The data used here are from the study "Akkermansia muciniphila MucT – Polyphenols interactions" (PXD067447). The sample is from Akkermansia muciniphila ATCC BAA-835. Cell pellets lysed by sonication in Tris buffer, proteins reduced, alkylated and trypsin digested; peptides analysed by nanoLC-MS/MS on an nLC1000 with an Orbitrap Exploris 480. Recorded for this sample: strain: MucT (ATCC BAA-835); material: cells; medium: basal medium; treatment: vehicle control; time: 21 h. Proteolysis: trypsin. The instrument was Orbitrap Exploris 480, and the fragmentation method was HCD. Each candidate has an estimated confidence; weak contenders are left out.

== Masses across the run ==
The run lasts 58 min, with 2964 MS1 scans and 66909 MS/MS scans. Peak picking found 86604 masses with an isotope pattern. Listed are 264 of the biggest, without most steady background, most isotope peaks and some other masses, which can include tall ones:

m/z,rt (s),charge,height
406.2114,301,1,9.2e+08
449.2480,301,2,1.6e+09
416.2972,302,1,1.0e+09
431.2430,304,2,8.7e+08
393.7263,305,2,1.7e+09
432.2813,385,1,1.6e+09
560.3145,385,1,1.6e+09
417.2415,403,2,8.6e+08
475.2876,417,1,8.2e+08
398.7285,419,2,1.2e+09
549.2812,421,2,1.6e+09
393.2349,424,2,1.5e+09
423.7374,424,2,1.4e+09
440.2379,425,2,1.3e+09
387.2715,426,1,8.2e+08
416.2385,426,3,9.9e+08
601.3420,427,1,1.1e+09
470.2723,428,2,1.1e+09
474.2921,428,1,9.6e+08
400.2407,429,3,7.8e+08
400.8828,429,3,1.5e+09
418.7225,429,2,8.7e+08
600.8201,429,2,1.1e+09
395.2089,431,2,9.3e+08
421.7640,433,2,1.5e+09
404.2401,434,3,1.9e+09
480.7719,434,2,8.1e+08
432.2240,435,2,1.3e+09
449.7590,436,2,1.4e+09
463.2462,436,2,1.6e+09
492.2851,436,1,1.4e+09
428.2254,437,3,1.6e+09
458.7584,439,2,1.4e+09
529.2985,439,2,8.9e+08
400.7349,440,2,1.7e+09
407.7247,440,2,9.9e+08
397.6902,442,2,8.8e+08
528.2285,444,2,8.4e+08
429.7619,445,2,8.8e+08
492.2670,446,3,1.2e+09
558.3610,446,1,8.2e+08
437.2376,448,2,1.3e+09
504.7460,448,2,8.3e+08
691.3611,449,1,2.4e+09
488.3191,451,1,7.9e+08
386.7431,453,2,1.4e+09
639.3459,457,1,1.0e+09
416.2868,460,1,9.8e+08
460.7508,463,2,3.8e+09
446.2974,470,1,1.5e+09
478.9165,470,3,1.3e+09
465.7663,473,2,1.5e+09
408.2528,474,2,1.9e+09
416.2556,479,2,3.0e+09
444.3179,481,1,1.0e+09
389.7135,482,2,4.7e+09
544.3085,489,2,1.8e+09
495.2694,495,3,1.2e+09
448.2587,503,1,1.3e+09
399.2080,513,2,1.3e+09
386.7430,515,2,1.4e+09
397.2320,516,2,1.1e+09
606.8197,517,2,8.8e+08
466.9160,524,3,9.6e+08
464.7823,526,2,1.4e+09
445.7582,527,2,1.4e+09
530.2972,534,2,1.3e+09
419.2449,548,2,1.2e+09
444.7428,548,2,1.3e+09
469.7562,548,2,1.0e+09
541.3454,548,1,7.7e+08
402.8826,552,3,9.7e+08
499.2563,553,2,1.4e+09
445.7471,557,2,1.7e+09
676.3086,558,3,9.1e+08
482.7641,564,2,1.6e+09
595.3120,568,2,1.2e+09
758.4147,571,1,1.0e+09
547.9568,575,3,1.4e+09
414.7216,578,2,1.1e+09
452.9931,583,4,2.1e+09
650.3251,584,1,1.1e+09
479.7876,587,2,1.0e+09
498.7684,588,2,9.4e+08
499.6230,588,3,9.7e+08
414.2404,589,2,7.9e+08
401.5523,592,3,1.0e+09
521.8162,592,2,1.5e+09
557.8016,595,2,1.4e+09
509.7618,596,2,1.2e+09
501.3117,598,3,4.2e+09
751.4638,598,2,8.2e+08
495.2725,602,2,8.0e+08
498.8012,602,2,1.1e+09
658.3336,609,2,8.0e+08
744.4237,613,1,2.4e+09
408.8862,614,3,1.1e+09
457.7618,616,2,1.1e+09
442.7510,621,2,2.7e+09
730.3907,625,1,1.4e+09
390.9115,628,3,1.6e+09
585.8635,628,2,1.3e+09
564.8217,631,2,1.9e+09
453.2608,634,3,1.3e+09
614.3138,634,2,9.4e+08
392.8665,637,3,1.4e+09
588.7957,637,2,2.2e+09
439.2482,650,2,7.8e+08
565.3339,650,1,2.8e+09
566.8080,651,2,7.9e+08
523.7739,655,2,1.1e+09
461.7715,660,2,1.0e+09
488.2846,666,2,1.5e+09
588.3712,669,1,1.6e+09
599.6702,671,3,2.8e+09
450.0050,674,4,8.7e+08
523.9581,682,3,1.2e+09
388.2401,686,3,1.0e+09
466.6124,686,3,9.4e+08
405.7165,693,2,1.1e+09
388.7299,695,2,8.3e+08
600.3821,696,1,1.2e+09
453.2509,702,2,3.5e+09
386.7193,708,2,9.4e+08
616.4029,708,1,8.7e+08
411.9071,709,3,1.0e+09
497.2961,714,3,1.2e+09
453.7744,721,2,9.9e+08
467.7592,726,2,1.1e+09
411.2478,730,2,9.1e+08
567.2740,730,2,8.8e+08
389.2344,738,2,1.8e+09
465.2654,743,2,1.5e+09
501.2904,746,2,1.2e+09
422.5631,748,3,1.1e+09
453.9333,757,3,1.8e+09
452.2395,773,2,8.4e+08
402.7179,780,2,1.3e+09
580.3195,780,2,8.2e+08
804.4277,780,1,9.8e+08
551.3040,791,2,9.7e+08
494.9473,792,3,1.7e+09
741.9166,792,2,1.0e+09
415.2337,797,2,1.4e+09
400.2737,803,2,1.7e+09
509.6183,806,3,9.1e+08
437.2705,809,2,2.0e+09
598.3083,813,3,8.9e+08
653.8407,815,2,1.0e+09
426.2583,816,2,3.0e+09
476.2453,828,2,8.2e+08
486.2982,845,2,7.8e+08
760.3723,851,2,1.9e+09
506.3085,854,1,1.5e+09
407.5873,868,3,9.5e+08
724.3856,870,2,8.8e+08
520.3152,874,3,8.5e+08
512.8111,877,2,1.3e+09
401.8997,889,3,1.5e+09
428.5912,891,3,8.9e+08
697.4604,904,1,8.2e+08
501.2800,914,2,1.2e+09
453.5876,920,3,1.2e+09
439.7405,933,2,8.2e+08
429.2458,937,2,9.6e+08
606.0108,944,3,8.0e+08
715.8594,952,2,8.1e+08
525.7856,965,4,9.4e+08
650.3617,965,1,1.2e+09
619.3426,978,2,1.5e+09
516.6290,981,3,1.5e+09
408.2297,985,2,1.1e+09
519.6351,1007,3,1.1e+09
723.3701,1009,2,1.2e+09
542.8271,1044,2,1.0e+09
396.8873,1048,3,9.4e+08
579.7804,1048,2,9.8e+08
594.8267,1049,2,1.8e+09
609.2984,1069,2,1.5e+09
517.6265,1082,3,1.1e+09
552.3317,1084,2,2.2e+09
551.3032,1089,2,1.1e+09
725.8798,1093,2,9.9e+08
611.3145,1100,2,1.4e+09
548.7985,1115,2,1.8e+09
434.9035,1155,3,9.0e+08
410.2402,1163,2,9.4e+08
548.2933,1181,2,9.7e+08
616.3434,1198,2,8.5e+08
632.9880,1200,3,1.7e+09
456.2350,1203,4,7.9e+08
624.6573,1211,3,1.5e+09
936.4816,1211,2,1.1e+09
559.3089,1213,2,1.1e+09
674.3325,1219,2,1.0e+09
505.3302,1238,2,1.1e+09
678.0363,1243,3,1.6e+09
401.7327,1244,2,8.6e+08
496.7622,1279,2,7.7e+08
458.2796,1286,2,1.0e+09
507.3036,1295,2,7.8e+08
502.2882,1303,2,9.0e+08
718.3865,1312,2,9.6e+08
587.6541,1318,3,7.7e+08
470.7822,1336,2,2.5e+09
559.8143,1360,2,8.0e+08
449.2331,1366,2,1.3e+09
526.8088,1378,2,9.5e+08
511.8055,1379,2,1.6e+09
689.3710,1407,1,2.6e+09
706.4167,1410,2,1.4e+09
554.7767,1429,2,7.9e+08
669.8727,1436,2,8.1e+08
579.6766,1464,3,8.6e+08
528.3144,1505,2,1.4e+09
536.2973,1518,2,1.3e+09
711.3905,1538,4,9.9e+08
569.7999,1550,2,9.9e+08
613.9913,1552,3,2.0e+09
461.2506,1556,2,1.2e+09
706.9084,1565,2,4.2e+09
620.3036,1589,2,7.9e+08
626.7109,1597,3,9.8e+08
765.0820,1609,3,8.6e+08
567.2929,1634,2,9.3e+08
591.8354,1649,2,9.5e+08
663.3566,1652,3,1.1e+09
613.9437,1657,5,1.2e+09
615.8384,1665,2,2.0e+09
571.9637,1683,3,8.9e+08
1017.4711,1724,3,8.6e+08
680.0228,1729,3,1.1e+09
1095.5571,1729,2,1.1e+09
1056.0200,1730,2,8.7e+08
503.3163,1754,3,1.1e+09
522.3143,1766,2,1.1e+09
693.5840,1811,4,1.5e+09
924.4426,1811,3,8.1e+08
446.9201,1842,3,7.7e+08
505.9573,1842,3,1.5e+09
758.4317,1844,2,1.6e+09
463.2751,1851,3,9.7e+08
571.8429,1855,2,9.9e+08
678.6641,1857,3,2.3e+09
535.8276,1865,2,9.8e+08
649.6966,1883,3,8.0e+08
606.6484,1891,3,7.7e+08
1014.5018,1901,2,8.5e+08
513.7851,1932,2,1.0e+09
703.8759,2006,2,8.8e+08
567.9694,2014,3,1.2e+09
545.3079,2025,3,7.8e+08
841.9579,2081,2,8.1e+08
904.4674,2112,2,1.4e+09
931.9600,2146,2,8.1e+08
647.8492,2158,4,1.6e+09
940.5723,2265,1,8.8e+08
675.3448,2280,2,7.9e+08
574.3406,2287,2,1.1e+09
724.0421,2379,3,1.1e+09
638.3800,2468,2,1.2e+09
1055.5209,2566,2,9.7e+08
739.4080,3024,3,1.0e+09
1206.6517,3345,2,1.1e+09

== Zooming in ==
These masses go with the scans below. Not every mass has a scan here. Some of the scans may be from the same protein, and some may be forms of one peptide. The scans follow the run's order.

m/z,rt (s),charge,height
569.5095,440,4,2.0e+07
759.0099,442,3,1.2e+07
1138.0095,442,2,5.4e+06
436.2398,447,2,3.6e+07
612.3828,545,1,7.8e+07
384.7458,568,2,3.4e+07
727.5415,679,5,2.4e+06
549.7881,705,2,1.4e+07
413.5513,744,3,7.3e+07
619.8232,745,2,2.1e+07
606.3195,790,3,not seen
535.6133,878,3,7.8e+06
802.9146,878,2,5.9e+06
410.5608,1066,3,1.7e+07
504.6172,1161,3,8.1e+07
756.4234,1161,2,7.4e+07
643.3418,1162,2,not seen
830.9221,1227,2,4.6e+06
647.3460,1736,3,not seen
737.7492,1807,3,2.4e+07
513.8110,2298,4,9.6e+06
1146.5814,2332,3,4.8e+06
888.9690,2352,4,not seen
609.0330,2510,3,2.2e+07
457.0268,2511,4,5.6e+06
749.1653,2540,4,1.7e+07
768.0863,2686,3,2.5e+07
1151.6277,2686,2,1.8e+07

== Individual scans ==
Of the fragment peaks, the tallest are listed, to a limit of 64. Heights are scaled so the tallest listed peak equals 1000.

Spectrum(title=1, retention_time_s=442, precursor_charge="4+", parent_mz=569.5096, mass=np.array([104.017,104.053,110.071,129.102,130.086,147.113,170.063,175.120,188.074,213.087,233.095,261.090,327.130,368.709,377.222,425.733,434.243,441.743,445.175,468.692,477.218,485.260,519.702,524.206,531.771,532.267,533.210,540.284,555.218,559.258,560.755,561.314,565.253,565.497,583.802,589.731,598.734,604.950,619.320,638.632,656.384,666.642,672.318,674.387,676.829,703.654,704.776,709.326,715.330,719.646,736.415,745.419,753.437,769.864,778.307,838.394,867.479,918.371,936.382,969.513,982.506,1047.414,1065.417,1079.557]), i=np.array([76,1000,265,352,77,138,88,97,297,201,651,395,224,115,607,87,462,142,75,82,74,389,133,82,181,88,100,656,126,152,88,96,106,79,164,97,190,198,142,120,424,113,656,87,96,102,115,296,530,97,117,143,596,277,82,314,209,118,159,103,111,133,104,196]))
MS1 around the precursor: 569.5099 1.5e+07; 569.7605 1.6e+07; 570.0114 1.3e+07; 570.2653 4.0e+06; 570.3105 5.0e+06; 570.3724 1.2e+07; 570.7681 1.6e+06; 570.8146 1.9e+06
What each peak is: 147.113 y1 +K; 656.384 y5; 753.437 y6 +P; 377.222 y6++; 867.479 y7 +N; 434.243 y7++; 982.506 y8 +D; 1079.557 y9 +P; 540.284 y9++; 583.802 y10++ +S; 619.320 y11++ +A; 676.829 y12++ +D; 769.864 y14++ +GE; 838.394 y15++ +H; 604.950 y16+++ +H; 638.632 y17+++ +T; 672.318 y18+++ +T; 715.330 y19+++ +E; 261.090 b2 +ME; 519.702 b9++; 555.218 b10++ +A; 598.734 b11++ +S; 704.776 b13++ +PD; 129.102 y1-H2O; 130.086 y1-NH3; 736.415 y6-NH3; 368.709 y6-NH3++; 425.733 y7-NH3++; 531.771 y9-NH3++; 445.175 b4-H2O; 589.731 b11-H2O++; 233.095 a2; 565.253 precursor-NH3++++; 213.087 int PD; 327.130 int PDN; 477.218 int TTHH; 104.053 immonium M; 110.071 immonium H
Sequence: METTHHGEDASPDNPPRQQK (0.99)
From: Bifunctional chorismate mutase/prephenate dehydratase (Amuc_0009, B2UL67)

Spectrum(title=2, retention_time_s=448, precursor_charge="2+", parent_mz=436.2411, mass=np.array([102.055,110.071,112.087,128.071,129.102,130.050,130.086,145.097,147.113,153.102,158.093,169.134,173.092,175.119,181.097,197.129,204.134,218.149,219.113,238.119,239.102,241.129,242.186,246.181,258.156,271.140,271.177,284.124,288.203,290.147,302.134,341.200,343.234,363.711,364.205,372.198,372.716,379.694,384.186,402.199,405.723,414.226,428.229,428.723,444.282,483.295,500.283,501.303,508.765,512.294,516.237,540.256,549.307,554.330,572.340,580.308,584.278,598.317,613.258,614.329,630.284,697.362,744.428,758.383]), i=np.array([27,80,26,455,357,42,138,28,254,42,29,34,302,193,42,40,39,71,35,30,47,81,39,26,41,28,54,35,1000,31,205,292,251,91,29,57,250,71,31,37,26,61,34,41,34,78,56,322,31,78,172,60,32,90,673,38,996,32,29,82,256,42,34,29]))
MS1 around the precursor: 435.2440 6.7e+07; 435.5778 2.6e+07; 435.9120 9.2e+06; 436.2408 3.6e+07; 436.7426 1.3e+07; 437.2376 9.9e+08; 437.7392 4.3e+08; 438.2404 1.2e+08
What each peak is: 175.119 y1 +R; 288.203 y2 +I; 500.283 y4 +PD; 614.329 y5 +N; 258.156 b2 +TR; 372.198 b3 +N; 584.278 b5 +PD; 697.362 b6 +I; 158.093 y1-NH3; 271.177 y2-NH3; 241.129 b2-NH3; 112.087 immonium R-NH3
Sequence: TRNPDIR (0.95)
From: Cysteine synthase (Amuc_2014, B2UP53)

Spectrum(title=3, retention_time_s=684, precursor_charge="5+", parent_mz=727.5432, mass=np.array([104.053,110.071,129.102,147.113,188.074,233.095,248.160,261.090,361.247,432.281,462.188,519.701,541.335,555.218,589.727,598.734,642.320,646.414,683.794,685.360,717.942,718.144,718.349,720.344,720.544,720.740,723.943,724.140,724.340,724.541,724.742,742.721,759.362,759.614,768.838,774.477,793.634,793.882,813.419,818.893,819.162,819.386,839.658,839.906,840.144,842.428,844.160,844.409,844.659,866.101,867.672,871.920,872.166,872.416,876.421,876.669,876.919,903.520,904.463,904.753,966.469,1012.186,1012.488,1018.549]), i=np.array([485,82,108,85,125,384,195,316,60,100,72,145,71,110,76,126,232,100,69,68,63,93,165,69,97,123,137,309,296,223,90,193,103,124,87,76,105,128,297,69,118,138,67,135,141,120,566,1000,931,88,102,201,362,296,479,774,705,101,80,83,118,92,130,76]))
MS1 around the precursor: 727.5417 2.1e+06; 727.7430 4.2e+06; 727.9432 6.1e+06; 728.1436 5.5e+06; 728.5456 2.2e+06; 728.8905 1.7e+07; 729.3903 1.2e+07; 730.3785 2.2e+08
Relative to scan 1, this peptide measures about 1358.67 Da heavier. Shared peaks include scan 1's b2, b9++, b10++, b11++ and y1.
What each peak is: 147.113 y1 +K; 248.160 y2 +T; 361.247 y3 +L; 432.281 y4 +A; 646.414 y6 +TI; 774.477 y7 +Q; 903.520 y8 +E; 1018.549 y9 +D; 742.721 y20+++; 813.419 y22+++ +PD; 842.428 y23+++ +S; 866.101 y24+++ +A; 904.463 y25+++ +D; 966.469 y27+++ +GE; 261.090 b2 +ME; 462.188 b8++; 519.701 b9++ +D; 555.218 b10++ +A; 598.734 b11++ +S; 129.102 y1-H2O; 589.727 b11-H2O++; 233.095 a2; 723.943 precursor-H2O^5; 724.140 precursor-NH3^5; 104.053 immonium M; 110.071 immonium H; 724.340 precursor-NH3^5 isotope; 724.541 precursor-NH3^5 2nd isotope; 724.742 precursor-NH3^5 3rd isotope
Sequence: METTHHGEDASPDNPPRQQKSGNTDEQTIALTK (0.90)
From: Bifunctional chorismate mutase/prephenate dehydratase (Amuc_0009, B2UL67)

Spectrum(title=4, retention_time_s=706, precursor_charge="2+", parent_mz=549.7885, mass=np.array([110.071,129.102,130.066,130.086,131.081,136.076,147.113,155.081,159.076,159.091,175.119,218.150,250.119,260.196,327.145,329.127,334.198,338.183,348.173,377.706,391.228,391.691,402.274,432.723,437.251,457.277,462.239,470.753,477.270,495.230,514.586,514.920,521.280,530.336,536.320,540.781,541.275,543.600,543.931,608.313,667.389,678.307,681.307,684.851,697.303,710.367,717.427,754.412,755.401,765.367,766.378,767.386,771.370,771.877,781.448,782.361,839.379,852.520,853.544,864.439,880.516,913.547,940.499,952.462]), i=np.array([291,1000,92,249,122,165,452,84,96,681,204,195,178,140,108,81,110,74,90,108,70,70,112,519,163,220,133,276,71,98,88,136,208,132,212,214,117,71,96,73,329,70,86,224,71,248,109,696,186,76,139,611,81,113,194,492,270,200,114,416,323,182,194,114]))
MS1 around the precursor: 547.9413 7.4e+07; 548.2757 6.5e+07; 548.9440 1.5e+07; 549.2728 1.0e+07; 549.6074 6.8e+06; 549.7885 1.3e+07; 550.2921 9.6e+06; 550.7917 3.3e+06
What each peak is: 147.113 y1 +K; 260.196 y2 +L; 402.274 y4 +AA; 530.336 y5 +Q; 667.389 y6 +H; 334.198 y6++; 754.412 y7 +S; 940.499 y8 +W; 470.753 y8++; 521.280 y9++ +T; 159.076 b2 +GT; 697.303 b6; 839.379 b8 +AA; 952.462 b9 +L; 129.102 y1-H2O; 130.086 y1-NH3; 462.239 y8-NH3++; 327.145 b3-H2O; 131.081 a2; 540.781 precursor-H2O++; 541.275 precursor-NH3++; 110.071 immonium H; 159.091 immonium W
Sequence: GTWSHQAALK (0.99)
From: Bifunctional chorismate mutase/prephenate dehydratase (Amuc_0009, B2UL67)

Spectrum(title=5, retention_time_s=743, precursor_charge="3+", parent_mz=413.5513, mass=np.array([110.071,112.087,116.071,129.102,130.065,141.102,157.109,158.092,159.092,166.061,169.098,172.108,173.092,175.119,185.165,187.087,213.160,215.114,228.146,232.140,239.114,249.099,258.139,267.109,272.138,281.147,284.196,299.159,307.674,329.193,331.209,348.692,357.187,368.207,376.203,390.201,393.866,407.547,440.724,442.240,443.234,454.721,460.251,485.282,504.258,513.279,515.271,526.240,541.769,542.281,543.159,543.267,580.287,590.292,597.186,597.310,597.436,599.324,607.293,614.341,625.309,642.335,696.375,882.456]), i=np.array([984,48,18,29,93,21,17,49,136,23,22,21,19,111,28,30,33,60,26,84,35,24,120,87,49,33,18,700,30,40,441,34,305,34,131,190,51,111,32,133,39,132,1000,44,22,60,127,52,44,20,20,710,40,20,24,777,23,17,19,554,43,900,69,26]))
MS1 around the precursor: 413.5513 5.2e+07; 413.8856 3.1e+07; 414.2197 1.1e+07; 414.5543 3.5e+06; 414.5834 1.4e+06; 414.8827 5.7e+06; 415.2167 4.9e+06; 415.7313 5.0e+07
What each peak is: 175.119 y1 +R; 232.140 y2 +G; 331.209 y3 +V; 460.251 y4 +E; 597.310 y5 +H; 299.159 y5++; 696.375 y6 +V; 348.692 y6++; 882.456 y7 +W; 541.769 y9++ +AE; 228.146 b2 +RA; 357.187 b3 +E; 543.267 b4 +W; 272.138 b4++; 642.335 b5 +V; 390.201 b6++ +H; 454.721 b7++ +E; 504.258 b8++ +V; 157.109 y1-H2O; 158.092 y1-NH3; 215.114 y2-NH3; 442.240 y4-H2O; 580.287 y5-NH3; 526.240 b4-NH3; 625.309 b5-NH3; 329.193 a3; 515.271 a4; 614.341 a5; 407.547 precursor-H2O+++; 239.114 int HE-CO; 249.099 int HE-H2O; 267.109 int HE; 110.071 immonium H; 112.087 immonium R-NH3; 159.092 immonium W
Sequence: RAEWVHEVGR (0.99)
From: Bifunctional chorismate mutase/prephenate dehydratase (Amuc_0009, B2UL67)

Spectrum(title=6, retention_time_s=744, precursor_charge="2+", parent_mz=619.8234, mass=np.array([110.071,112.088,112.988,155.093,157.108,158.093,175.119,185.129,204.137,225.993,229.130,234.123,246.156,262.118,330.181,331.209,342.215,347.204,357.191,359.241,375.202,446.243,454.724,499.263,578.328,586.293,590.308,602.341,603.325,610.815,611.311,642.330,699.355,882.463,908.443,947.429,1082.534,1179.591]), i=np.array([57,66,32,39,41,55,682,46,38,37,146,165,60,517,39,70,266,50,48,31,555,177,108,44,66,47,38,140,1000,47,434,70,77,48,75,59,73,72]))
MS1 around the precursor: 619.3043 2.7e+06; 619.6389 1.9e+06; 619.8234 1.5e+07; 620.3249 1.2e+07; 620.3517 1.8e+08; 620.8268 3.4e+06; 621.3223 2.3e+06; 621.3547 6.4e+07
Same neutral mass as scan 5, in a different charge state and at about the same time. The peaks in common include that scan's b3, b5, b7++, y1, y3 and y7.
What each peak is: 175.119 y1 +R; 331.209 y3 +VG; 882.463 y7; 1082.534 y9 +AE; 357.191 b3 +RAE; 642.330 b5 +WV; 908.443 b7 +HE; 454.724 b7++; 157.108 y1-H2O; 158.093 y1-NH3; 610.815 precursor-H2O++; 611.311 precursor-NH3++; 110.071 immonium H; 112.088 immonium R-NH3
Sequence: RAEWVHEVGR (0.99)
From: Bifunctional chorismate mutase/prephenate dehydratase (Amuc_0009, B2UL67)

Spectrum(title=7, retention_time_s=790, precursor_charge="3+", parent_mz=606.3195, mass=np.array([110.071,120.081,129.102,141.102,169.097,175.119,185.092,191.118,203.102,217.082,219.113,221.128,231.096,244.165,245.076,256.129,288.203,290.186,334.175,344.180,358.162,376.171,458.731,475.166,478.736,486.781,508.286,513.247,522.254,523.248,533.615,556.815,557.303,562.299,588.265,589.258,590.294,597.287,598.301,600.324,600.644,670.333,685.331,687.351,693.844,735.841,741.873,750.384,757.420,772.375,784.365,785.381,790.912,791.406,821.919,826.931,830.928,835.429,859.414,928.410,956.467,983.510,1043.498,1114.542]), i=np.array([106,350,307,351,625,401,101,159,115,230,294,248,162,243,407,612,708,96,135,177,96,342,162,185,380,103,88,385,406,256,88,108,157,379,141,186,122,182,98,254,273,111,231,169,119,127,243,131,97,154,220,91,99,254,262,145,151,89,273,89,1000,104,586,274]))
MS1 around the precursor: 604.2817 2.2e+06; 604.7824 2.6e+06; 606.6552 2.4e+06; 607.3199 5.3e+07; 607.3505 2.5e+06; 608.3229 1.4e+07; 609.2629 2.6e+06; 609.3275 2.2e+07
What each peak is: 175.119 y1 +R; 590.294 y5; 687.351 y6 +P; 344.180 y6++; 458.731 y8++ +TQ; 523.248 y9++ +E; 693.844 y12++ +GRQ; 750.384 y13++ +I; 533.615 y14+++ +V; 835.429 y15++ +A; 219.113 b2 +FA; 821.919 b15++; 670.333 y6-NH3; 685.331 y12-NH3++; 741.873 y13-NH3++; 790.912 y14-H2O++; 791.406 y14-NH3++; 826.931 y15-NH3++; 191.118 a2; 290.186 a3; 600.324 precursor-H2O+++; 600.644 precursor-NH3+++; 120.081 immonium F
Sequence: FAVIGRQETQPSGRDR (0.99)
From: Bifunctional chorismate mutase/prephenate dehydratase (Amuc_0009, B2UL67)

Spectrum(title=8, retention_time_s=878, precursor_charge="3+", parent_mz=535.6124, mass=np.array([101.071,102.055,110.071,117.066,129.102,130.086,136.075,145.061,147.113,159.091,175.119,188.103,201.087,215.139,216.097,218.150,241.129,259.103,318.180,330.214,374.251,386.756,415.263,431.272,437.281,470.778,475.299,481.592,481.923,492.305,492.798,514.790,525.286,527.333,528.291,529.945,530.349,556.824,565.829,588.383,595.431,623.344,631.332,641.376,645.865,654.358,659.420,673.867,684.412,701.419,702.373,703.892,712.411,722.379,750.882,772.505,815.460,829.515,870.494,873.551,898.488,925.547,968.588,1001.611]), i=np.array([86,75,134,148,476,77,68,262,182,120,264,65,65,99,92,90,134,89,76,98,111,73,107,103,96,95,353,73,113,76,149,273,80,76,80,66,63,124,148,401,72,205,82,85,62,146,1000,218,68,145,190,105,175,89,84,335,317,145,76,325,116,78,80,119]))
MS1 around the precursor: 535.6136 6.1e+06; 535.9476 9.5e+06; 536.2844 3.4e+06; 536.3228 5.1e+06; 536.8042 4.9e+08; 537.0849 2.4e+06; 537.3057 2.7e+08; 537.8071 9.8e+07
What each peak is: 175.119 y1 +R; 374.251 y3 +KA; 475.299 y4 +T; 588.383 y5 +L; 659.420 y6 +A; 330.214 y6++; 772.505 y7 +I; 386.756 y7++; 873.551 y8 +T; 437.281 y8++; 1001.611 y9 +Q; 565.829 y10++ +E; 623.344 y11++ +D; 673.867 y12++ +T; 145.061 b2 +SG; 259.103 b3 +N; 492.305 y9-H2O++; 492.798 y9-NH3++; 556.824 y10-H2O++; 722.379 y13-NH3++; 750.882 y14-NH3++; 117.066 a2; 188.103 int NT-CO; 215.139 int TI; 216.097 int NT; 101.071 immonium Q; 102.055 immonium E
Sequence: SGNTDEQTIALTKAR (0.99)
From: Bifunctional chorismate mutase/prephenate dehydratase (Amuc_0009, B2UL67)

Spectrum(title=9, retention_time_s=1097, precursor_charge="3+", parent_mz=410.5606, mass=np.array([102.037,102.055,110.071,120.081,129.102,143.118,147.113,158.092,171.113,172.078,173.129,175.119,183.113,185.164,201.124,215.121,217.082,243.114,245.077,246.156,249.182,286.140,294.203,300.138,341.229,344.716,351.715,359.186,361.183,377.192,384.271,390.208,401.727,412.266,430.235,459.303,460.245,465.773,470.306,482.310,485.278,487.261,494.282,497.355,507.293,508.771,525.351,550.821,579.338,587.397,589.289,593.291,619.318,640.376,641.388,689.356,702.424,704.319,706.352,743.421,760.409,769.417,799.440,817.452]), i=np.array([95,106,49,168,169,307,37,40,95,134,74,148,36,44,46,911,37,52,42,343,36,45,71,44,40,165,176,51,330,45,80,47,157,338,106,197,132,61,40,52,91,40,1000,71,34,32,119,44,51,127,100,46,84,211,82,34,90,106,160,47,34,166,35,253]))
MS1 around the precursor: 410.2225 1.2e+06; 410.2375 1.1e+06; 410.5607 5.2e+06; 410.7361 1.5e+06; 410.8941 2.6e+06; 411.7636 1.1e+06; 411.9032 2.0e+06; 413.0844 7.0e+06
What each peak is: 175.119 y1 +R; 246.156 y2 +A; 361.183 y3 +D; 589.289 y5 +EV; 704.319 y6 +D; 341.229 b3 +ARL; 412.266 b4 +A; 525.351 b5 +I; 640.376 b6 +D; 769.417 b7 +E; 158.092 y1-NH3; 384.271 a4; 497.355 a5; 286.140 int VDA; 102.055 immonium E
Sequence: ARLAIDEVDAR isolated at M+1 (0.99)
From: Bifunctional chorismate mutase/prephenate dehydratase (Amuc_0009, B2UL67)

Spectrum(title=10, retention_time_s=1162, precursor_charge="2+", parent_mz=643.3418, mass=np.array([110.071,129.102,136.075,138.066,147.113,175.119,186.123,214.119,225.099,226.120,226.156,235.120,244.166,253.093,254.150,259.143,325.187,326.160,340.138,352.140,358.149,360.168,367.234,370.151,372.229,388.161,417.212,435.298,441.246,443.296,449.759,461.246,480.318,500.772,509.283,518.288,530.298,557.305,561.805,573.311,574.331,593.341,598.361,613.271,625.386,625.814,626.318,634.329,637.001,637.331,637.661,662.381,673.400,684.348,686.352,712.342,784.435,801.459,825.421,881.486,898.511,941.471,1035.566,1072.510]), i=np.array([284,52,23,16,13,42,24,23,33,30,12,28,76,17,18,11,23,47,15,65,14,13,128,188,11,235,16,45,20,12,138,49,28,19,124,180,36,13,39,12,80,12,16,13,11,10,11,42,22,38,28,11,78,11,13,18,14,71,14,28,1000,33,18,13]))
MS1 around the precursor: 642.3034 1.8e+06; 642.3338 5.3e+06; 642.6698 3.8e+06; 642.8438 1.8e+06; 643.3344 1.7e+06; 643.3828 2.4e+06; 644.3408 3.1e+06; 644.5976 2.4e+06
What each peak is: 175.119 y1 +R; 461.246 y4 +GQT; 574.331 y5 +L; 673.400 y6 +V; 801.459 y7 +Q; 898.511 y8 +P; 449.759 y8++; 1035.566 y9 +H; 518.288 y9++; 561.805 y10++ +S; 388.161 b3 +YSH; 613.271 b5 +PQ; 712.342 b6 +V; 825.421 b7 +L; 259.143 y2-NH3; 557.305 y5-NH3; 784.435 y7-NH3; 881.486 y8-NH3; 441.246 y8-NH3++; 509.283 y9-H2O++; 370.151 b3-H2O; 360.168 a3; 684.348 a6; 634.329 precursor-H2O++; 225.099 int SH; 226.120 int PQ; 235.120 int HP; 325.187 int PQV; 110.071 immonium H; 136.075 immonium Y
Sequence: YSHPQVLGQTR (0.90)
From: Bifunctional chorismate mutase/prephenate dehydratase (Amuc_0009, B2UL67)

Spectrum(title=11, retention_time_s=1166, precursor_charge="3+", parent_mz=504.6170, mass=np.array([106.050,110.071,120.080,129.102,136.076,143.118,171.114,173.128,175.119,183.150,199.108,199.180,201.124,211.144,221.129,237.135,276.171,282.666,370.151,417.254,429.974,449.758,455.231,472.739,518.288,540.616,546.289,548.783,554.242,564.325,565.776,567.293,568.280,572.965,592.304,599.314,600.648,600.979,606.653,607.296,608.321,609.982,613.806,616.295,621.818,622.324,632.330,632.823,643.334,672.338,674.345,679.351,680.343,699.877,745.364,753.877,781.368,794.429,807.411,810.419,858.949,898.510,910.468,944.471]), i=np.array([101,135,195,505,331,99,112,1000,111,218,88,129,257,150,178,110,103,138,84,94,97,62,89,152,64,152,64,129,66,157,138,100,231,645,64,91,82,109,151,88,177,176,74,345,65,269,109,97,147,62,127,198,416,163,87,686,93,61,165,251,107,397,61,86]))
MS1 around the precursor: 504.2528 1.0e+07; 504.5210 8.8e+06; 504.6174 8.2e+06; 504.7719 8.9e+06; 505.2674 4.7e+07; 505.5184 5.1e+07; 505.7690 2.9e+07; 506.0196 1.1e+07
Compared with scan 10, the neutral mass is about 226.16 Da heavier. The peaks in common include scan 10's y1, y8, y8++ and y9++.
What each peak is: 175.119 y1 +R; 898.510 y8; 449.758 y8++; 518.288 y9++ +H; 643.334 y11++ +YS; 699.877 y12++ +L; 199.180 a2; 110.071 immonium H; 136.076 immonium Y
Sequence: ILYSHPQVLGQTR (0.99)
From: Bifunctional chorismate mutase/prephenate dehydratase (Amuc_0009, B2UL67)
Probably mixed in: SLTPLFKTGEHQDFKNR (4+, m/z 505.27): 201.124 b2; 417.254 y3; 564.325 y4; 679.351 y5; 807.411 y6; 944.471 y7

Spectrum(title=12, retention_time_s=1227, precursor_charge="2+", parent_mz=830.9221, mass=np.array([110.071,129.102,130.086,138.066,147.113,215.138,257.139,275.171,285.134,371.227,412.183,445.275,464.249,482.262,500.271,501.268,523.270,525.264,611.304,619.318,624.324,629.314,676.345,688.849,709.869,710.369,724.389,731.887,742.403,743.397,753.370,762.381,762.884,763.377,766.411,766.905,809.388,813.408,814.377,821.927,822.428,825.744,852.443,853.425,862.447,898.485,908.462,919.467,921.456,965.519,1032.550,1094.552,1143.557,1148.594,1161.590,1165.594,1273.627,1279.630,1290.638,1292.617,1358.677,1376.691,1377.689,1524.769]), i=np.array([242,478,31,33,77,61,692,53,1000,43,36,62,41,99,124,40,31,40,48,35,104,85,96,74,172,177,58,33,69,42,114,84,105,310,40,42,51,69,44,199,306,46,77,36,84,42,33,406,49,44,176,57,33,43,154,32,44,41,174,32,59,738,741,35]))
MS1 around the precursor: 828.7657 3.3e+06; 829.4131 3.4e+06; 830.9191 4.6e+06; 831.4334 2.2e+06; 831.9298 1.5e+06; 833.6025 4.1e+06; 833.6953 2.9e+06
What each peak is: 147.113 y1 +K; 523.270 y5; 624.324 y6 +T; 753.370 y7 +E; 852.443 y8 +V; 965.519 y9 +L; 1094.552 y10 +E; 1165.594 y11 +A; 1279.630 y12 +N; 1376.691 y13 +P; 688.849 y13++; 762.381 y14++ +F; 285.134 b2 +HF; 809.388 b7; 908.462 b8 +V; 129.102 y1-H2O; 130.086 y1-NH3; 1358.677 y13-H2O; 257.139 a2; 412.183 int PNAE; 525.264 int PNAEL; 110.071 immonium H; 762.884 y14++ isotope; 1377.689 y13 isotope
Sequence: HFPNAELVETSSTTK (0.90)
From: Bifunctional chorismate mutase/prephenate dehydratase (Amuc_0009, B2UL67)

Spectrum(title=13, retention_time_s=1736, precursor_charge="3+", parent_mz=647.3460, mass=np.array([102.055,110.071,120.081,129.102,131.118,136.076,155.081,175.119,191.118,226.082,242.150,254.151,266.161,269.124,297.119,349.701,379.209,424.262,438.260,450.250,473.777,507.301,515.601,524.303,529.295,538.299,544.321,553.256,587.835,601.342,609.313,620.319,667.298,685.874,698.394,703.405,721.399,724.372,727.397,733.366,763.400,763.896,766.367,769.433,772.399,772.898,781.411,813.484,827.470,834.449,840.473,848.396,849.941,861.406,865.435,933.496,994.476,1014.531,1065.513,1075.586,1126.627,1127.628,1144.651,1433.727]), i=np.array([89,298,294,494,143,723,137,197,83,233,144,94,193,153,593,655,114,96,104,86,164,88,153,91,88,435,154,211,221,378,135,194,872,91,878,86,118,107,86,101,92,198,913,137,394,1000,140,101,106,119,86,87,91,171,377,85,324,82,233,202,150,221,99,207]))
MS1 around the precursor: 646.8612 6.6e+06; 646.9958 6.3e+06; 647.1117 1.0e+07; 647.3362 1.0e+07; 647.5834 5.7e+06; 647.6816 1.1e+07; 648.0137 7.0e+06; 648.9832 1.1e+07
What each peak is: 175.119 y1 +R; 450.250 y3 +FQ; 553.256 y4 +C; 667.298 y5 +N; 766.367 y6 +V; 865.435 y7 +V; 994.476 y8 +E; 1065.513 y9 +A; 1433.727 y13; 781.411 y14++ +K; 849.941 y15++ +H; 242.150 b2 +IQ; 379.209 b3 +H; 507.301 b4 +K; 438.260 b8++; 473.777 b9++ +A; 1075.586 b10 +E; 538.299 b10++; 587.835 b11++ +V; 772.399 y14-H2O++; 772.898 y14-NH3++; 529.295 b10-H2O++; 685.874 b13-NH3++; 155.081 int PG; 266.161 int HK; 102.055 immonium E; 110.071 immonium H; 120.081 immonium F
Sequence: IQHKPGTLAEVVNCFQR (0.99)
From: Bifunctional chorismate mutase/prephenate dehydratase (Amuc_0009, B2UL67)
Probably mixed in: ASLTIREQNLKDAVLYAPGNGVVR (4+, m/z 646.86): 544.321 y5; 601.342 y6; 698.394 y7; 769.433 y8; 1126.627 b10; 1144.651 y11

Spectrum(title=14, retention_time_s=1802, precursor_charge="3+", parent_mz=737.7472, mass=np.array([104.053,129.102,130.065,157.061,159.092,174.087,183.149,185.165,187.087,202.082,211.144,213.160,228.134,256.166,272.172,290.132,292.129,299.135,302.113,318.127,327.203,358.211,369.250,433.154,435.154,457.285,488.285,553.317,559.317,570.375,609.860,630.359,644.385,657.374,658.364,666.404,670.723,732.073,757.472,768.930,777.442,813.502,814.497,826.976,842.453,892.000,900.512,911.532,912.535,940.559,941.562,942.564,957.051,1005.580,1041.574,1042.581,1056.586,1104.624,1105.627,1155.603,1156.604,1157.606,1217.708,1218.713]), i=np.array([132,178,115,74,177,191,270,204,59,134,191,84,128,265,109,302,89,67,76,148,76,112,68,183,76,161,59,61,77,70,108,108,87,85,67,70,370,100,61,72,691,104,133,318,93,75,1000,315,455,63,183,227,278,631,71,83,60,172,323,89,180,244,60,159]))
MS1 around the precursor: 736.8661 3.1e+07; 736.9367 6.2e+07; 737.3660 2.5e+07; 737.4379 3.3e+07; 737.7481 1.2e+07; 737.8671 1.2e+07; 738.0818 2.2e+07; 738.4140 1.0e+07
What each peak is: 644.385 y5; 757.472 y6 +L; 777.442 y13++; 826.976 y14++ +V; 900.512 y15++ +F; 957.051 y16++ +I; 1005.580 y17++ +P; 670.723 y17+++; 202.082 b2 +NS; 299.135 b3 +P; 768.930 y13-NH3++; 892.000 y15-NH3++; 174.087 a2; 732.073 precursor-NH3+++; 358.211 int PIF; 457.285 int PIFV
Sequence: NSPIFVPERETALLNKLNR (0.90)
From: Bifunctional chorismate mutase/prephenate dehydratase (Amuc_0009, B2UL67)
Probably mixed in: MWDEPALAAAQAAK (2+, m/z 736.87): 318.127 b2; 433.154 b3; 488.285 y5; 559.317 y6; 630.359 y7; 911.532 y10; 1155.603 y12

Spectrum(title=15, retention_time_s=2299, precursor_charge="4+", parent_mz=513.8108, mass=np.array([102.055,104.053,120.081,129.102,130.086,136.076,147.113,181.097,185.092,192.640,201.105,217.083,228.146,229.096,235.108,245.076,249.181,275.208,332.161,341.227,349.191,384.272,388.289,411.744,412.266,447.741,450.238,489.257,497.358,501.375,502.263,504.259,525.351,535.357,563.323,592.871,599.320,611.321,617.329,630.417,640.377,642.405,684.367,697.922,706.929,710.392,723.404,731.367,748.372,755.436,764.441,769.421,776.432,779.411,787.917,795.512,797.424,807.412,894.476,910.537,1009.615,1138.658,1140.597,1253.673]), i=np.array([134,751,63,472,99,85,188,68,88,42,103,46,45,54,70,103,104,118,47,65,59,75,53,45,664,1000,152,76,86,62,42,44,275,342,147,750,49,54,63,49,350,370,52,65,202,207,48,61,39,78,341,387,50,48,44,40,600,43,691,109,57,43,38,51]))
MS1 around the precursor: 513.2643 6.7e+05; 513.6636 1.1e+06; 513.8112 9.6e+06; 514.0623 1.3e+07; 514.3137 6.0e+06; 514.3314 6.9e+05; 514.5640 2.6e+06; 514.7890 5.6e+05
What each peak is: 147.113 y1 +K; 275.208 y2 +K; 388.289 y3 +L; 501.375 y4 +L; 630.417 y5 +E; 535.357 y9++; 592.871 y10++ +D; 642.405 y11++ +V; 706.929 y12++ +E; 764.441 y13++ +D; 228.146 b2 +AR; 341.227 b3 +L; 412.266 b4 +A; 525.351 b5 +I; 640.377 b6 +D; 769.421 b7 +E; 776.432 b14++; 129.102 y1-H2O; 130.086 y1-NH3; 697.922 y12-H2O++; 755.436 y13-H2O++; 384.272 a4; 497.358 a5; 217.083 int DE-CO; 245.076 int DE; 102.055 immonium E
Sequence: ARLAIDEVDARIVELLKK (0.99)
From: Bifunctional chorismate mutase/prephenate dehydratase (Amuc_0009, B2UL67)

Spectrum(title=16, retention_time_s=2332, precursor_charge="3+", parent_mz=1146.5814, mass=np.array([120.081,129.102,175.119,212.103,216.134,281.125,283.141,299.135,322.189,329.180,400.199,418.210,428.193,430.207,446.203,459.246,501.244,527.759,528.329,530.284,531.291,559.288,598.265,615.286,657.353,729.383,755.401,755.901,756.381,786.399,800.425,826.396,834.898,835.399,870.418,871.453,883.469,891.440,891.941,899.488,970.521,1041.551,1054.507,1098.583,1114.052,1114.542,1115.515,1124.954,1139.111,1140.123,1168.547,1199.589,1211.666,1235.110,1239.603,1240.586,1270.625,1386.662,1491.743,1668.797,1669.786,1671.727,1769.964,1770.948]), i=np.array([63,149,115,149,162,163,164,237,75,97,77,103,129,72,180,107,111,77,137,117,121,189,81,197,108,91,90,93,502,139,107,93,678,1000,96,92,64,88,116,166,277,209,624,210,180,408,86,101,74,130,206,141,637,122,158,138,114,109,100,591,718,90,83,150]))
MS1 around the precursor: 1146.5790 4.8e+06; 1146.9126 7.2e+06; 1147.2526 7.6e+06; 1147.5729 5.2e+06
What each peak is: 175.119 y1 +R; 322.189 y2 +F; 459.246 y3 +H; 530.284 y4 +A; 756.381 y6 +PE; 870.418 y7 +N; 1054.507 y9 +PS; 527.759 y9++; 1168.547 y10 +N; 1239.603 y11 +A; 1386.662 y12 +F; 1668.797 y15 +PGQ; 834.898 y15++; 891.440 y16++ +I; 1114.052 y20++; 329.180 b4; 657.353 b7 +KAE; 786.399 b8 +E; 899.488 b9 +L; 970.521 b10 +A; 1041.551 b11 +A; 1098.583 b12 +G; 1211.666 b13 +L; 755.401 b16++ +PNS; 1769.964 b18 +FI; 826.396 y15-NH3++; 212.103 int PN; 216.134 int SK; 281.125 int PNS-H2O; 283.141 int PGQ; 299.135 int PNS; 430.207 int PGQF; 446.203 int PNSF; 501.244 int PGQFA; 559.288 int PNSFI; 615.286 int PGQFAN; 120.081 immonium F; 755.901 b16++ isotope; 835.399 y15++ isotope; 891.941 y16++ isotope; 1669.786 y15 isotope
Sequence: GAISKAEELAAGLPNSFIPGQFANPSNPEAHFR (0.99)
From: Cysteine synthase (Amuc_2014, B2UP53)

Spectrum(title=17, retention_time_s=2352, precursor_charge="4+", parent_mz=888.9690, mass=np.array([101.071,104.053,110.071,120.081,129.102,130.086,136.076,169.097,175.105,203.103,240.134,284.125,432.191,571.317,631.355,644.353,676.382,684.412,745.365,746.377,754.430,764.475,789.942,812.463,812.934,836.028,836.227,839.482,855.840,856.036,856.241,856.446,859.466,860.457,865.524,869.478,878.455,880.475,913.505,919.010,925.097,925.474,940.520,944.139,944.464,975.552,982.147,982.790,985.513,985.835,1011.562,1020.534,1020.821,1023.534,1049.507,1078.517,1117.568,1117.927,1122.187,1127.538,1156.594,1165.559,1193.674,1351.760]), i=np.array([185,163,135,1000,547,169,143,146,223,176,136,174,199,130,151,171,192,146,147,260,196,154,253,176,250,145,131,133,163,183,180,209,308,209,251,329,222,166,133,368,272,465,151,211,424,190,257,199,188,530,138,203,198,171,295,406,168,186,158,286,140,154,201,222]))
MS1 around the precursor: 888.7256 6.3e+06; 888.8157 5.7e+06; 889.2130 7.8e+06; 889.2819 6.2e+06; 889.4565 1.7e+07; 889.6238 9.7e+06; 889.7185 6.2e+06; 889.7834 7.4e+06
What each peak is: 764.475 y7; 865.524 y8 +T; 1193.674 y12; 1351.760 y14 +GT; 676.382 y14++; 754.430 y16++ +GV; 789.942 y17++ +A; 839.482 y18++ +V; 985.513 y29+++; 1117.568 y33+++; 203.103 b2 +TT; 129.102 y1-H2O; 130.086 y1-NH3; 175.105 a2; 284.125 int GPE; 120.081 immonium F; 136.076 immonium Y
Sequence: TTGPEIWNDTEGKADIFVAGVGTGGTITGVGKYLK (0.90)
From: Cysteine synthase (Amuc_2014, B2UP53)

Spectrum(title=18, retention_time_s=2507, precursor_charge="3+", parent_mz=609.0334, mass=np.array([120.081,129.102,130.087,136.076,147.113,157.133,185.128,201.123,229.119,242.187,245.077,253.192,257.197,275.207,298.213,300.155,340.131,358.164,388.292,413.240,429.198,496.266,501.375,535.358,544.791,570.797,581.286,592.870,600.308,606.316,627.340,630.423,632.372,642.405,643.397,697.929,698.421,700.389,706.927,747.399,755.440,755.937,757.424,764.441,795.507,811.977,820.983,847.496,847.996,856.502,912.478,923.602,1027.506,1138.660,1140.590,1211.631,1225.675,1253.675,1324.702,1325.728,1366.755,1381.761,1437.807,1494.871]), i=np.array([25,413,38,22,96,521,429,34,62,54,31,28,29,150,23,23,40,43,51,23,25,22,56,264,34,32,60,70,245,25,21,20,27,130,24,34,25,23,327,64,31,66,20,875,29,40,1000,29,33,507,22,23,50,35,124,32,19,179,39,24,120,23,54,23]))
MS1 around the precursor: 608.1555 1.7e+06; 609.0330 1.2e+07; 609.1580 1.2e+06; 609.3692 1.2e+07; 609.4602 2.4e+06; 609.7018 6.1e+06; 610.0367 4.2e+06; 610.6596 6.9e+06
Compared with scan 15, the neutral mass is about 227.14 Da lighter. The peaks in common include scan 15's y3, y4, y5, y9++, y10++, y11++, y12++ and y13++. Moved by the same mass: scan 15's b4 to 185.128 (b2 here), b5 to 298.213 (b3 here), b6 to 413.240 (b4 here).
What each peak is: 147.113 y1 +K; 275.207 y2 +K; 388.292 y3 +L; 501.375 y4 +L; 630.423 y5 +E; 535.358 y9++; 592.870 y10++ +D; 642.405 y11++ +V; 706.927 y12++ +E; 764.441 y13++ +D; 820.983 y14++ +I; 856.502 y15++ +A; 185.128 b2 +LA; 298.213 b3 +I; 413.240 b4 +D; 1324.702 b12; 1437.807 b13 +L; 129.102 y1-H2O; 130.087 y1-NH3; 257.197 y2-H2O; 697.929 y12-H2O++; 698.421 y12-NH3++; 755.440 y13-H2O++; 811.977 y14-H2O++; 847.496 y15-H2O++; 847.996 y15-NH3++; 157.133 a2; 201.123 int ID-CO; 229.119 int ID; 242.187 int LK; 245.077 int DE; 300.155 int AID; 429.198 int AIDE
Sequence: LAIDEVDARIVELLKK (0.99)
From: Bifunctional chorismate mutase/prephenate dehydratase (Amuc_0009, B2UL67)

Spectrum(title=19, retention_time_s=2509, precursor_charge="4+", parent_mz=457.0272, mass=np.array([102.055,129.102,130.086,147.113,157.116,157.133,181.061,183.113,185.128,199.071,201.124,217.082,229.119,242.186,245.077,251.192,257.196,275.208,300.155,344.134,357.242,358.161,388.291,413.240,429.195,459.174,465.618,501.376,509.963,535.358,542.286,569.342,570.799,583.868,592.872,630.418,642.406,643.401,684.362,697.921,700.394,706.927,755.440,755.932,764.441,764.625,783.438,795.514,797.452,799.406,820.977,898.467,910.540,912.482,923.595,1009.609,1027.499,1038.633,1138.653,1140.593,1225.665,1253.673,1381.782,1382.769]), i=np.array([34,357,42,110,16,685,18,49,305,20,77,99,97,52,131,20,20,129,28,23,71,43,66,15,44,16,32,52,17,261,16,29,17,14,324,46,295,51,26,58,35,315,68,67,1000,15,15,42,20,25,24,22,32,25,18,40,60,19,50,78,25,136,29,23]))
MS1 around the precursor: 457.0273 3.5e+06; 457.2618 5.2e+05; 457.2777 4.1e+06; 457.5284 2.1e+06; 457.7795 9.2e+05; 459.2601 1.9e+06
The same neutral mass as scan 18, in a different charge state and at about the same time. The peaks in common include that scan's y4, y5, y9++, y10++, y11++, y12++, y13++ and y14++.
What each peak is: 147.113 y1 +K; 275.208 y2 +K; 388.291 y3 +L; 501.376 y4 +L; 251.192 y4++; 630.418 y5 +E; 535.358 y9++; 357.242 y9+++; 592.872 y10++ +D; 642.406 y11++ +V; 706.927 y12++ +E; 764.441 y13++ +D; 509.963 y13+++; 820.977 y14++ +I; 185.128 b2 +LA; 413.240 b4 +ID; 542.286 b5 +E; 129.102 y1-H2O; 130.086 y1-NH3; 257.196 y2-H2O; 583.868 y10-H2O++; 697.921 y12-H2O++; 755.440 y13-H2O++; 755.932 y13-NH3++; 157.133 a2; 201.124 int ID-CO; 217.082 int DE-CO; 229.119 int ID; 242.186 int LK; 245.077 int DE; 300.155 int AID; 358.161 int IDE; 429.195 int AIDE; 459.174 int DEVD; 102.055 immonium E
Sequence: LAIDEVDARIVELLKK (0.99)
From: Bifunctional chorismate mutase/prephenate dehydratase (Amuc_0009, B2UL67)

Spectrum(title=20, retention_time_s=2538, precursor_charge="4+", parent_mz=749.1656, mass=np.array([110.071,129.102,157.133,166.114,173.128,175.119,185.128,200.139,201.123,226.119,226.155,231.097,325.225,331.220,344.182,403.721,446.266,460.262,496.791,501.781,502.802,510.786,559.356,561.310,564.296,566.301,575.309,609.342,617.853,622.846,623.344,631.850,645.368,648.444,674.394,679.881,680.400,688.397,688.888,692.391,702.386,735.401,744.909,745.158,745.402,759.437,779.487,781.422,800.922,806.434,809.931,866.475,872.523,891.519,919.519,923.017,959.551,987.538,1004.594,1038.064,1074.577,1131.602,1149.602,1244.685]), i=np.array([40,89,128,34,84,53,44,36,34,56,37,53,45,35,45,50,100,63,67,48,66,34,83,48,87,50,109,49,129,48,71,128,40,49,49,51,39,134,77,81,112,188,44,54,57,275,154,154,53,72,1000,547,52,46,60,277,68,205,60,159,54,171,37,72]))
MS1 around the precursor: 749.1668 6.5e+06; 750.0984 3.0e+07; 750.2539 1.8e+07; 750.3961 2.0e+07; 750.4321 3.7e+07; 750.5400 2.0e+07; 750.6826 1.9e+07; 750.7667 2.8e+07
What each peak is: 175.119 y1 +R; 331.220 y2 +R; 166.114 y2++; 460.262 y3 +E; 702.386 y11++; 781.422 y13++ +GT; 809.931 y14++ +G; 866.475 y15++ +I; 923.017 y16++ +L; 987.538 y17++ +E; 1038.064 y18++ +T; 564.296 b4; 692.391 b5 +K; 806.434 b6 +N; 403.721 b6++; 919.519 b7 +I; 510.786 b8++ +T; 1149.602 b9 +E; 575.309 b9++; 631.850 b10++ +L; 688.397 b11++ +I; 800.922 y14-H2O++; 501.781 b8-H2O++; 1131.602 b9-H2O; 566.301 b9-H2O++; 1244.685 b10-H2O; 622.846 b10-H2O++; 679.881 b11-NH3++; 891.519 a7; 744.909 precursor-NH3++++; 231.097 int TE; 344.182 int ITE; 623.344 b10-H2O++ isotope; 745.158 precursor-NH3++++ isotope; 745.402 precursor-NH3++++ 2nd isotope
Sequence: MRIYKNITELIGGTPLLELTNYERR (0.99)
From: Cysteine synthase (Amuc_2014, B2UP53)
Probably mixed in: PKVPILMPQLGDSIAEATVLR (3+, m/z 750.10): 226.155 b2; 325.225 b3; 559.356 y5; 648.444 b6; 759.437 y7; 779.487 b7; 872.523 y8; 959.551 y9; 1004.594 b9; 1074.577 y10

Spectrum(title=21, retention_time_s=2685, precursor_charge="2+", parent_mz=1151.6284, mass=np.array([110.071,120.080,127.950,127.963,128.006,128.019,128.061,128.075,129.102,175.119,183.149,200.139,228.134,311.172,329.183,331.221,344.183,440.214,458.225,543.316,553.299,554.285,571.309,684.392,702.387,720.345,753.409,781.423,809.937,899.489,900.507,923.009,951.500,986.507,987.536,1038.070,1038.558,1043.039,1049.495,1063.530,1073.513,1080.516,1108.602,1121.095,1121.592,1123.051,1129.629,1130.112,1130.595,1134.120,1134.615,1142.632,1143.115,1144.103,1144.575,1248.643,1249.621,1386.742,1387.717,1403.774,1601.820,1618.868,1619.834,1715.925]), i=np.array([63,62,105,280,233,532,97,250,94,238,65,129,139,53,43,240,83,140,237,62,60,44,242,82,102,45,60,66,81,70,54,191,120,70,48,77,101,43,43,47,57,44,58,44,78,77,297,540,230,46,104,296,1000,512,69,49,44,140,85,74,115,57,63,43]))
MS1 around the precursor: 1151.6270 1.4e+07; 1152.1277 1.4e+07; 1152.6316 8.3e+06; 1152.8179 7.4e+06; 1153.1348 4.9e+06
Compared with scan 20, this peptide measures about 691.39 Da lighter. The peaks in common include scan 20's y1, y2, y11++, y13++, y14++, y16++, y17++ and y18++. Moved by the same mass: that scan's b7 to 228.134 (b2 here).
What each peak is: 175.119 y1 +R; 331.221 y2 +R; 951.500 y7; 1403.774 y11; 702.387 y11++; 781.423 y13++ +GT; 1618.868 y14 +G; 809.937 y14++; 923.009 y16++ +LI; 987.536 y17++ +E; 1038.070 y18++ +T; 228.134 b2 +NI; 329.183 b3 +T; 458.225 b4 +E; 571.309 b5 +L; 684.392 b6 +I; 899.489 b9 +GGT; 720.345 y5-NH3; 1063.530 y8-NH3; 1386.742 y11-NH3; 1601.820 y14-NH3; 311.172 b3-H2O; 440.214 b4-H2O; 553.299 b5-H2O; 554.285 b5-NH3; 200.139 a2; 543.316 a5; 1142.632 precursor-H2O++; 1143.115 precursor-NH3++; 344.183 int ITE
Sequence: NITELIGGTPLLELTNYERR (0.99)
From: Cysteine synthase (Amuc_2014, B2UP53)

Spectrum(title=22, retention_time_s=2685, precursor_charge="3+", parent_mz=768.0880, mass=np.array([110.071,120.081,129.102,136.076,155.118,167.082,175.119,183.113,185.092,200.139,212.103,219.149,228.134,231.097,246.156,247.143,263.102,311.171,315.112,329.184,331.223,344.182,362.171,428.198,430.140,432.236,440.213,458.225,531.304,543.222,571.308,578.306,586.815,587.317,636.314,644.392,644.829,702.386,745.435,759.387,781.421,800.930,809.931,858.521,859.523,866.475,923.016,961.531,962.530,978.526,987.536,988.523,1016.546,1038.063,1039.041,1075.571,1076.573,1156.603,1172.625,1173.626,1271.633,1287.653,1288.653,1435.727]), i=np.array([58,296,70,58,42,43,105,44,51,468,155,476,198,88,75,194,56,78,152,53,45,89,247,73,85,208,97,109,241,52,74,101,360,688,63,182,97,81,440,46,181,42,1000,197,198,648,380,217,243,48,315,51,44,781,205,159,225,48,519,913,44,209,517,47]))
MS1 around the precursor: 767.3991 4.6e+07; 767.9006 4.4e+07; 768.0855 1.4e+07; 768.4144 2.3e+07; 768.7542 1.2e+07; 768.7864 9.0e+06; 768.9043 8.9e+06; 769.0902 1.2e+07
Same neutral mass as scan 21, at another charge and at about the same time. Recurring here: scan 21's y1, y2, y11++, y13++, y14++, y16++, y17++ and y18++.
What each peak is: 175.119 y1 +R; 331.223 y2 +R; 702.386 y11++; 781.421 y13++ +GT; 809.931 y14++ +G; 866.475 y15++ +I; 923.016 y16++ +L; 987.536 y17++ +E; 1038.063 y18++ +T; 228.134 b2 +NI; 329.184 b3 +T; 458.225 b4 +E; 571.308 b5 +L; 800.930 y14-H2O++; 311.171 b3-H2O; 440.213 b4-H2O; 978.526 b10-H2O; 200.139 a2; 344.182 int ITE; 136.076 immonium Y
Sequence: NITELIGGTPLLELTNYERR (0.90)
From: Cysteine synthase (Amuc_2014, B2UP53)
Probably mixed in: VFDPNCLTIVWAR (2+, m/z 767.40): 246.156 y2; 247.143 b2; 362.171 b3; 432.236 y3; 531.304 y4; 644.392 y5; 745.435 y6; 858.521 y7; 961.531 y8; 1075.571 y9; 1172.625 y10; 1287.653 y11

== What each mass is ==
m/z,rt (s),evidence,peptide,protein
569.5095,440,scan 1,METTHHGEDASPDNPPRQQK,Bifunctional chorismate mutase/prephenate dehydratase (B2UL67)
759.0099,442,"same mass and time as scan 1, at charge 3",METTHHGEDASPDNPPRQQK,Bifunctional chorismate mutase/prephenate dehydratase (B2UL67)
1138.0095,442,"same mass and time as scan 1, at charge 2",METTHHGEDASPDNPPRQQK,Bifunctional chorismate mutase/prephenate dehydratase (B2UL67)
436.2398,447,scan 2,TRNPDIR,Cysteine synthase (B2UP53)
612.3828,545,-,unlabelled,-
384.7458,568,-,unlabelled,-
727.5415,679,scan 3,METTHHGEDASPDNPPRQQKSGNTDEQTIALTK,Bifunctional chorismate mutase/prephenate dehydratase (B2UL67)
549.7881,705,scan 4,GTWSHQAALK,Bifunctional chorismate mutase/prephenate dehydratase (B2UL67)
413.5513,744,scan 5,RAEWVHEVGR,Bifunctional chorismate mutase/prephenate dehydratase (B2UL67)
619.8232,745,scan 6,RAEWVHEVGR,Bifunctional chorismate mutase/prephenate dehydratase (B2UL67)
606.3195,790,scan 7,FAVIGRQETQPSGRDR,Bifunctional chorismate mutase/prephenate dehydratase (B2UL67)
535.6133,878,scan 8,SGNTDEQTIALTKAR,Bifunctional chorismate mutase/prephenate dehydratase (B2UL67)
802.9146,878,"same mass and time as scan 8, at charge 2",SGNTDEQTIALTKAR,Bifunctional chorismate mutase/prephenate dehydratase (B2UL67)
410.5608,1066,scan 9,ARLAIDEVDAR isolated at M+1,Bifunctional chorismate mutase/prephenate dehydratase (B2UL67)
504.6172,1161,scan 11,ILYSHPQVLGQTR,Bifunctional chorismate mutase/prephenate dehydratase (B2UL67)
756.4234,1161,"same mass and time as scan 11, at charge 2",ILYSHPQVLGQTR,Bifunctional chorismate mutase/prephenate dehydratase (B2UL67)
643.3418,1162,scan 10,YSHPQVLGQTR,Bifunctional chorismate mutase/prephenate dehydratase (B2UL67)
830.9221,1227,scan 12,HFPNAELVETSSTTK,Bifunctional chorismate mutase/prephenate dehydratase (B2UL67)
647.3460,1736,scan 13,IQHKPGTLAEVVNCFQR,Bifunctional chorismate mutase/prephenate dehydratase (B2UL67)
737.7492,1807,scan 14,NSPIFVPERETALLNKLNR,Bifunctional chorismate mutase/prephenate dehydratase (B2UL67)
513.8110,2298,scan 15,ARLAIDEVDARIVELLKK,Bifunctional chorismate mutase/prephenate dehydratase (B2UL67)
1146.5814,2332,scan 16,GAISKAEELAAGLPNSFIPGQFANPSNPEAHFR,Cysteine synthase (B2UP53)
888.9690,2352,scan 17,TTGPEIWNDTEGKADIFVAGVGTGGTITGVGKYLK,Cysteine synthase (B2UP53)
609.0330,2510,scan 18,LAIDEVDARIVELLKK,Bifunctional chorismate mutase/prephenate dehydratase (B2UL67)
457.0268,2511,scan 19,LAIDEVDARIVELLKK,Bifunctional chorismate mutase/prephenate dehydratase (B2UL67)
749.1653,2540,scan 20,MRIYKNITELIGGTPLLELTNYERR,Cysteine synthase (B2UP53)
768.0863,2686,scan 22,NITELIGGTPLLELTNYERR,Cysteine synthase (B2UP53)
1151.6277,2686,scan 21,NITELIGGTPLLELTNYERR,Cysteine synthase (B2UP53)

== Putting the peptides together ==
- Scans 1, 3, 4, 5, 6, 7, 8, 9, 10, 11, 12, 13, 14, 15, 18 and 19: 14 peptides of Bifunctional chorismate mutase/prephenate dehydratase (Amuc_0009, B2UL67). These scans cover residues 1-61, 67-85, 123-132, 210-222, 228-242, 286-301 and 308-324 of its 385 residues.
- Scans 2, 16, 17, 20, 21 and 22: 5 peptides of Cysteine synthase (Amuc_2014, B2UP53). These scans cover residues 1-25 and 126-200 of its 309 residues.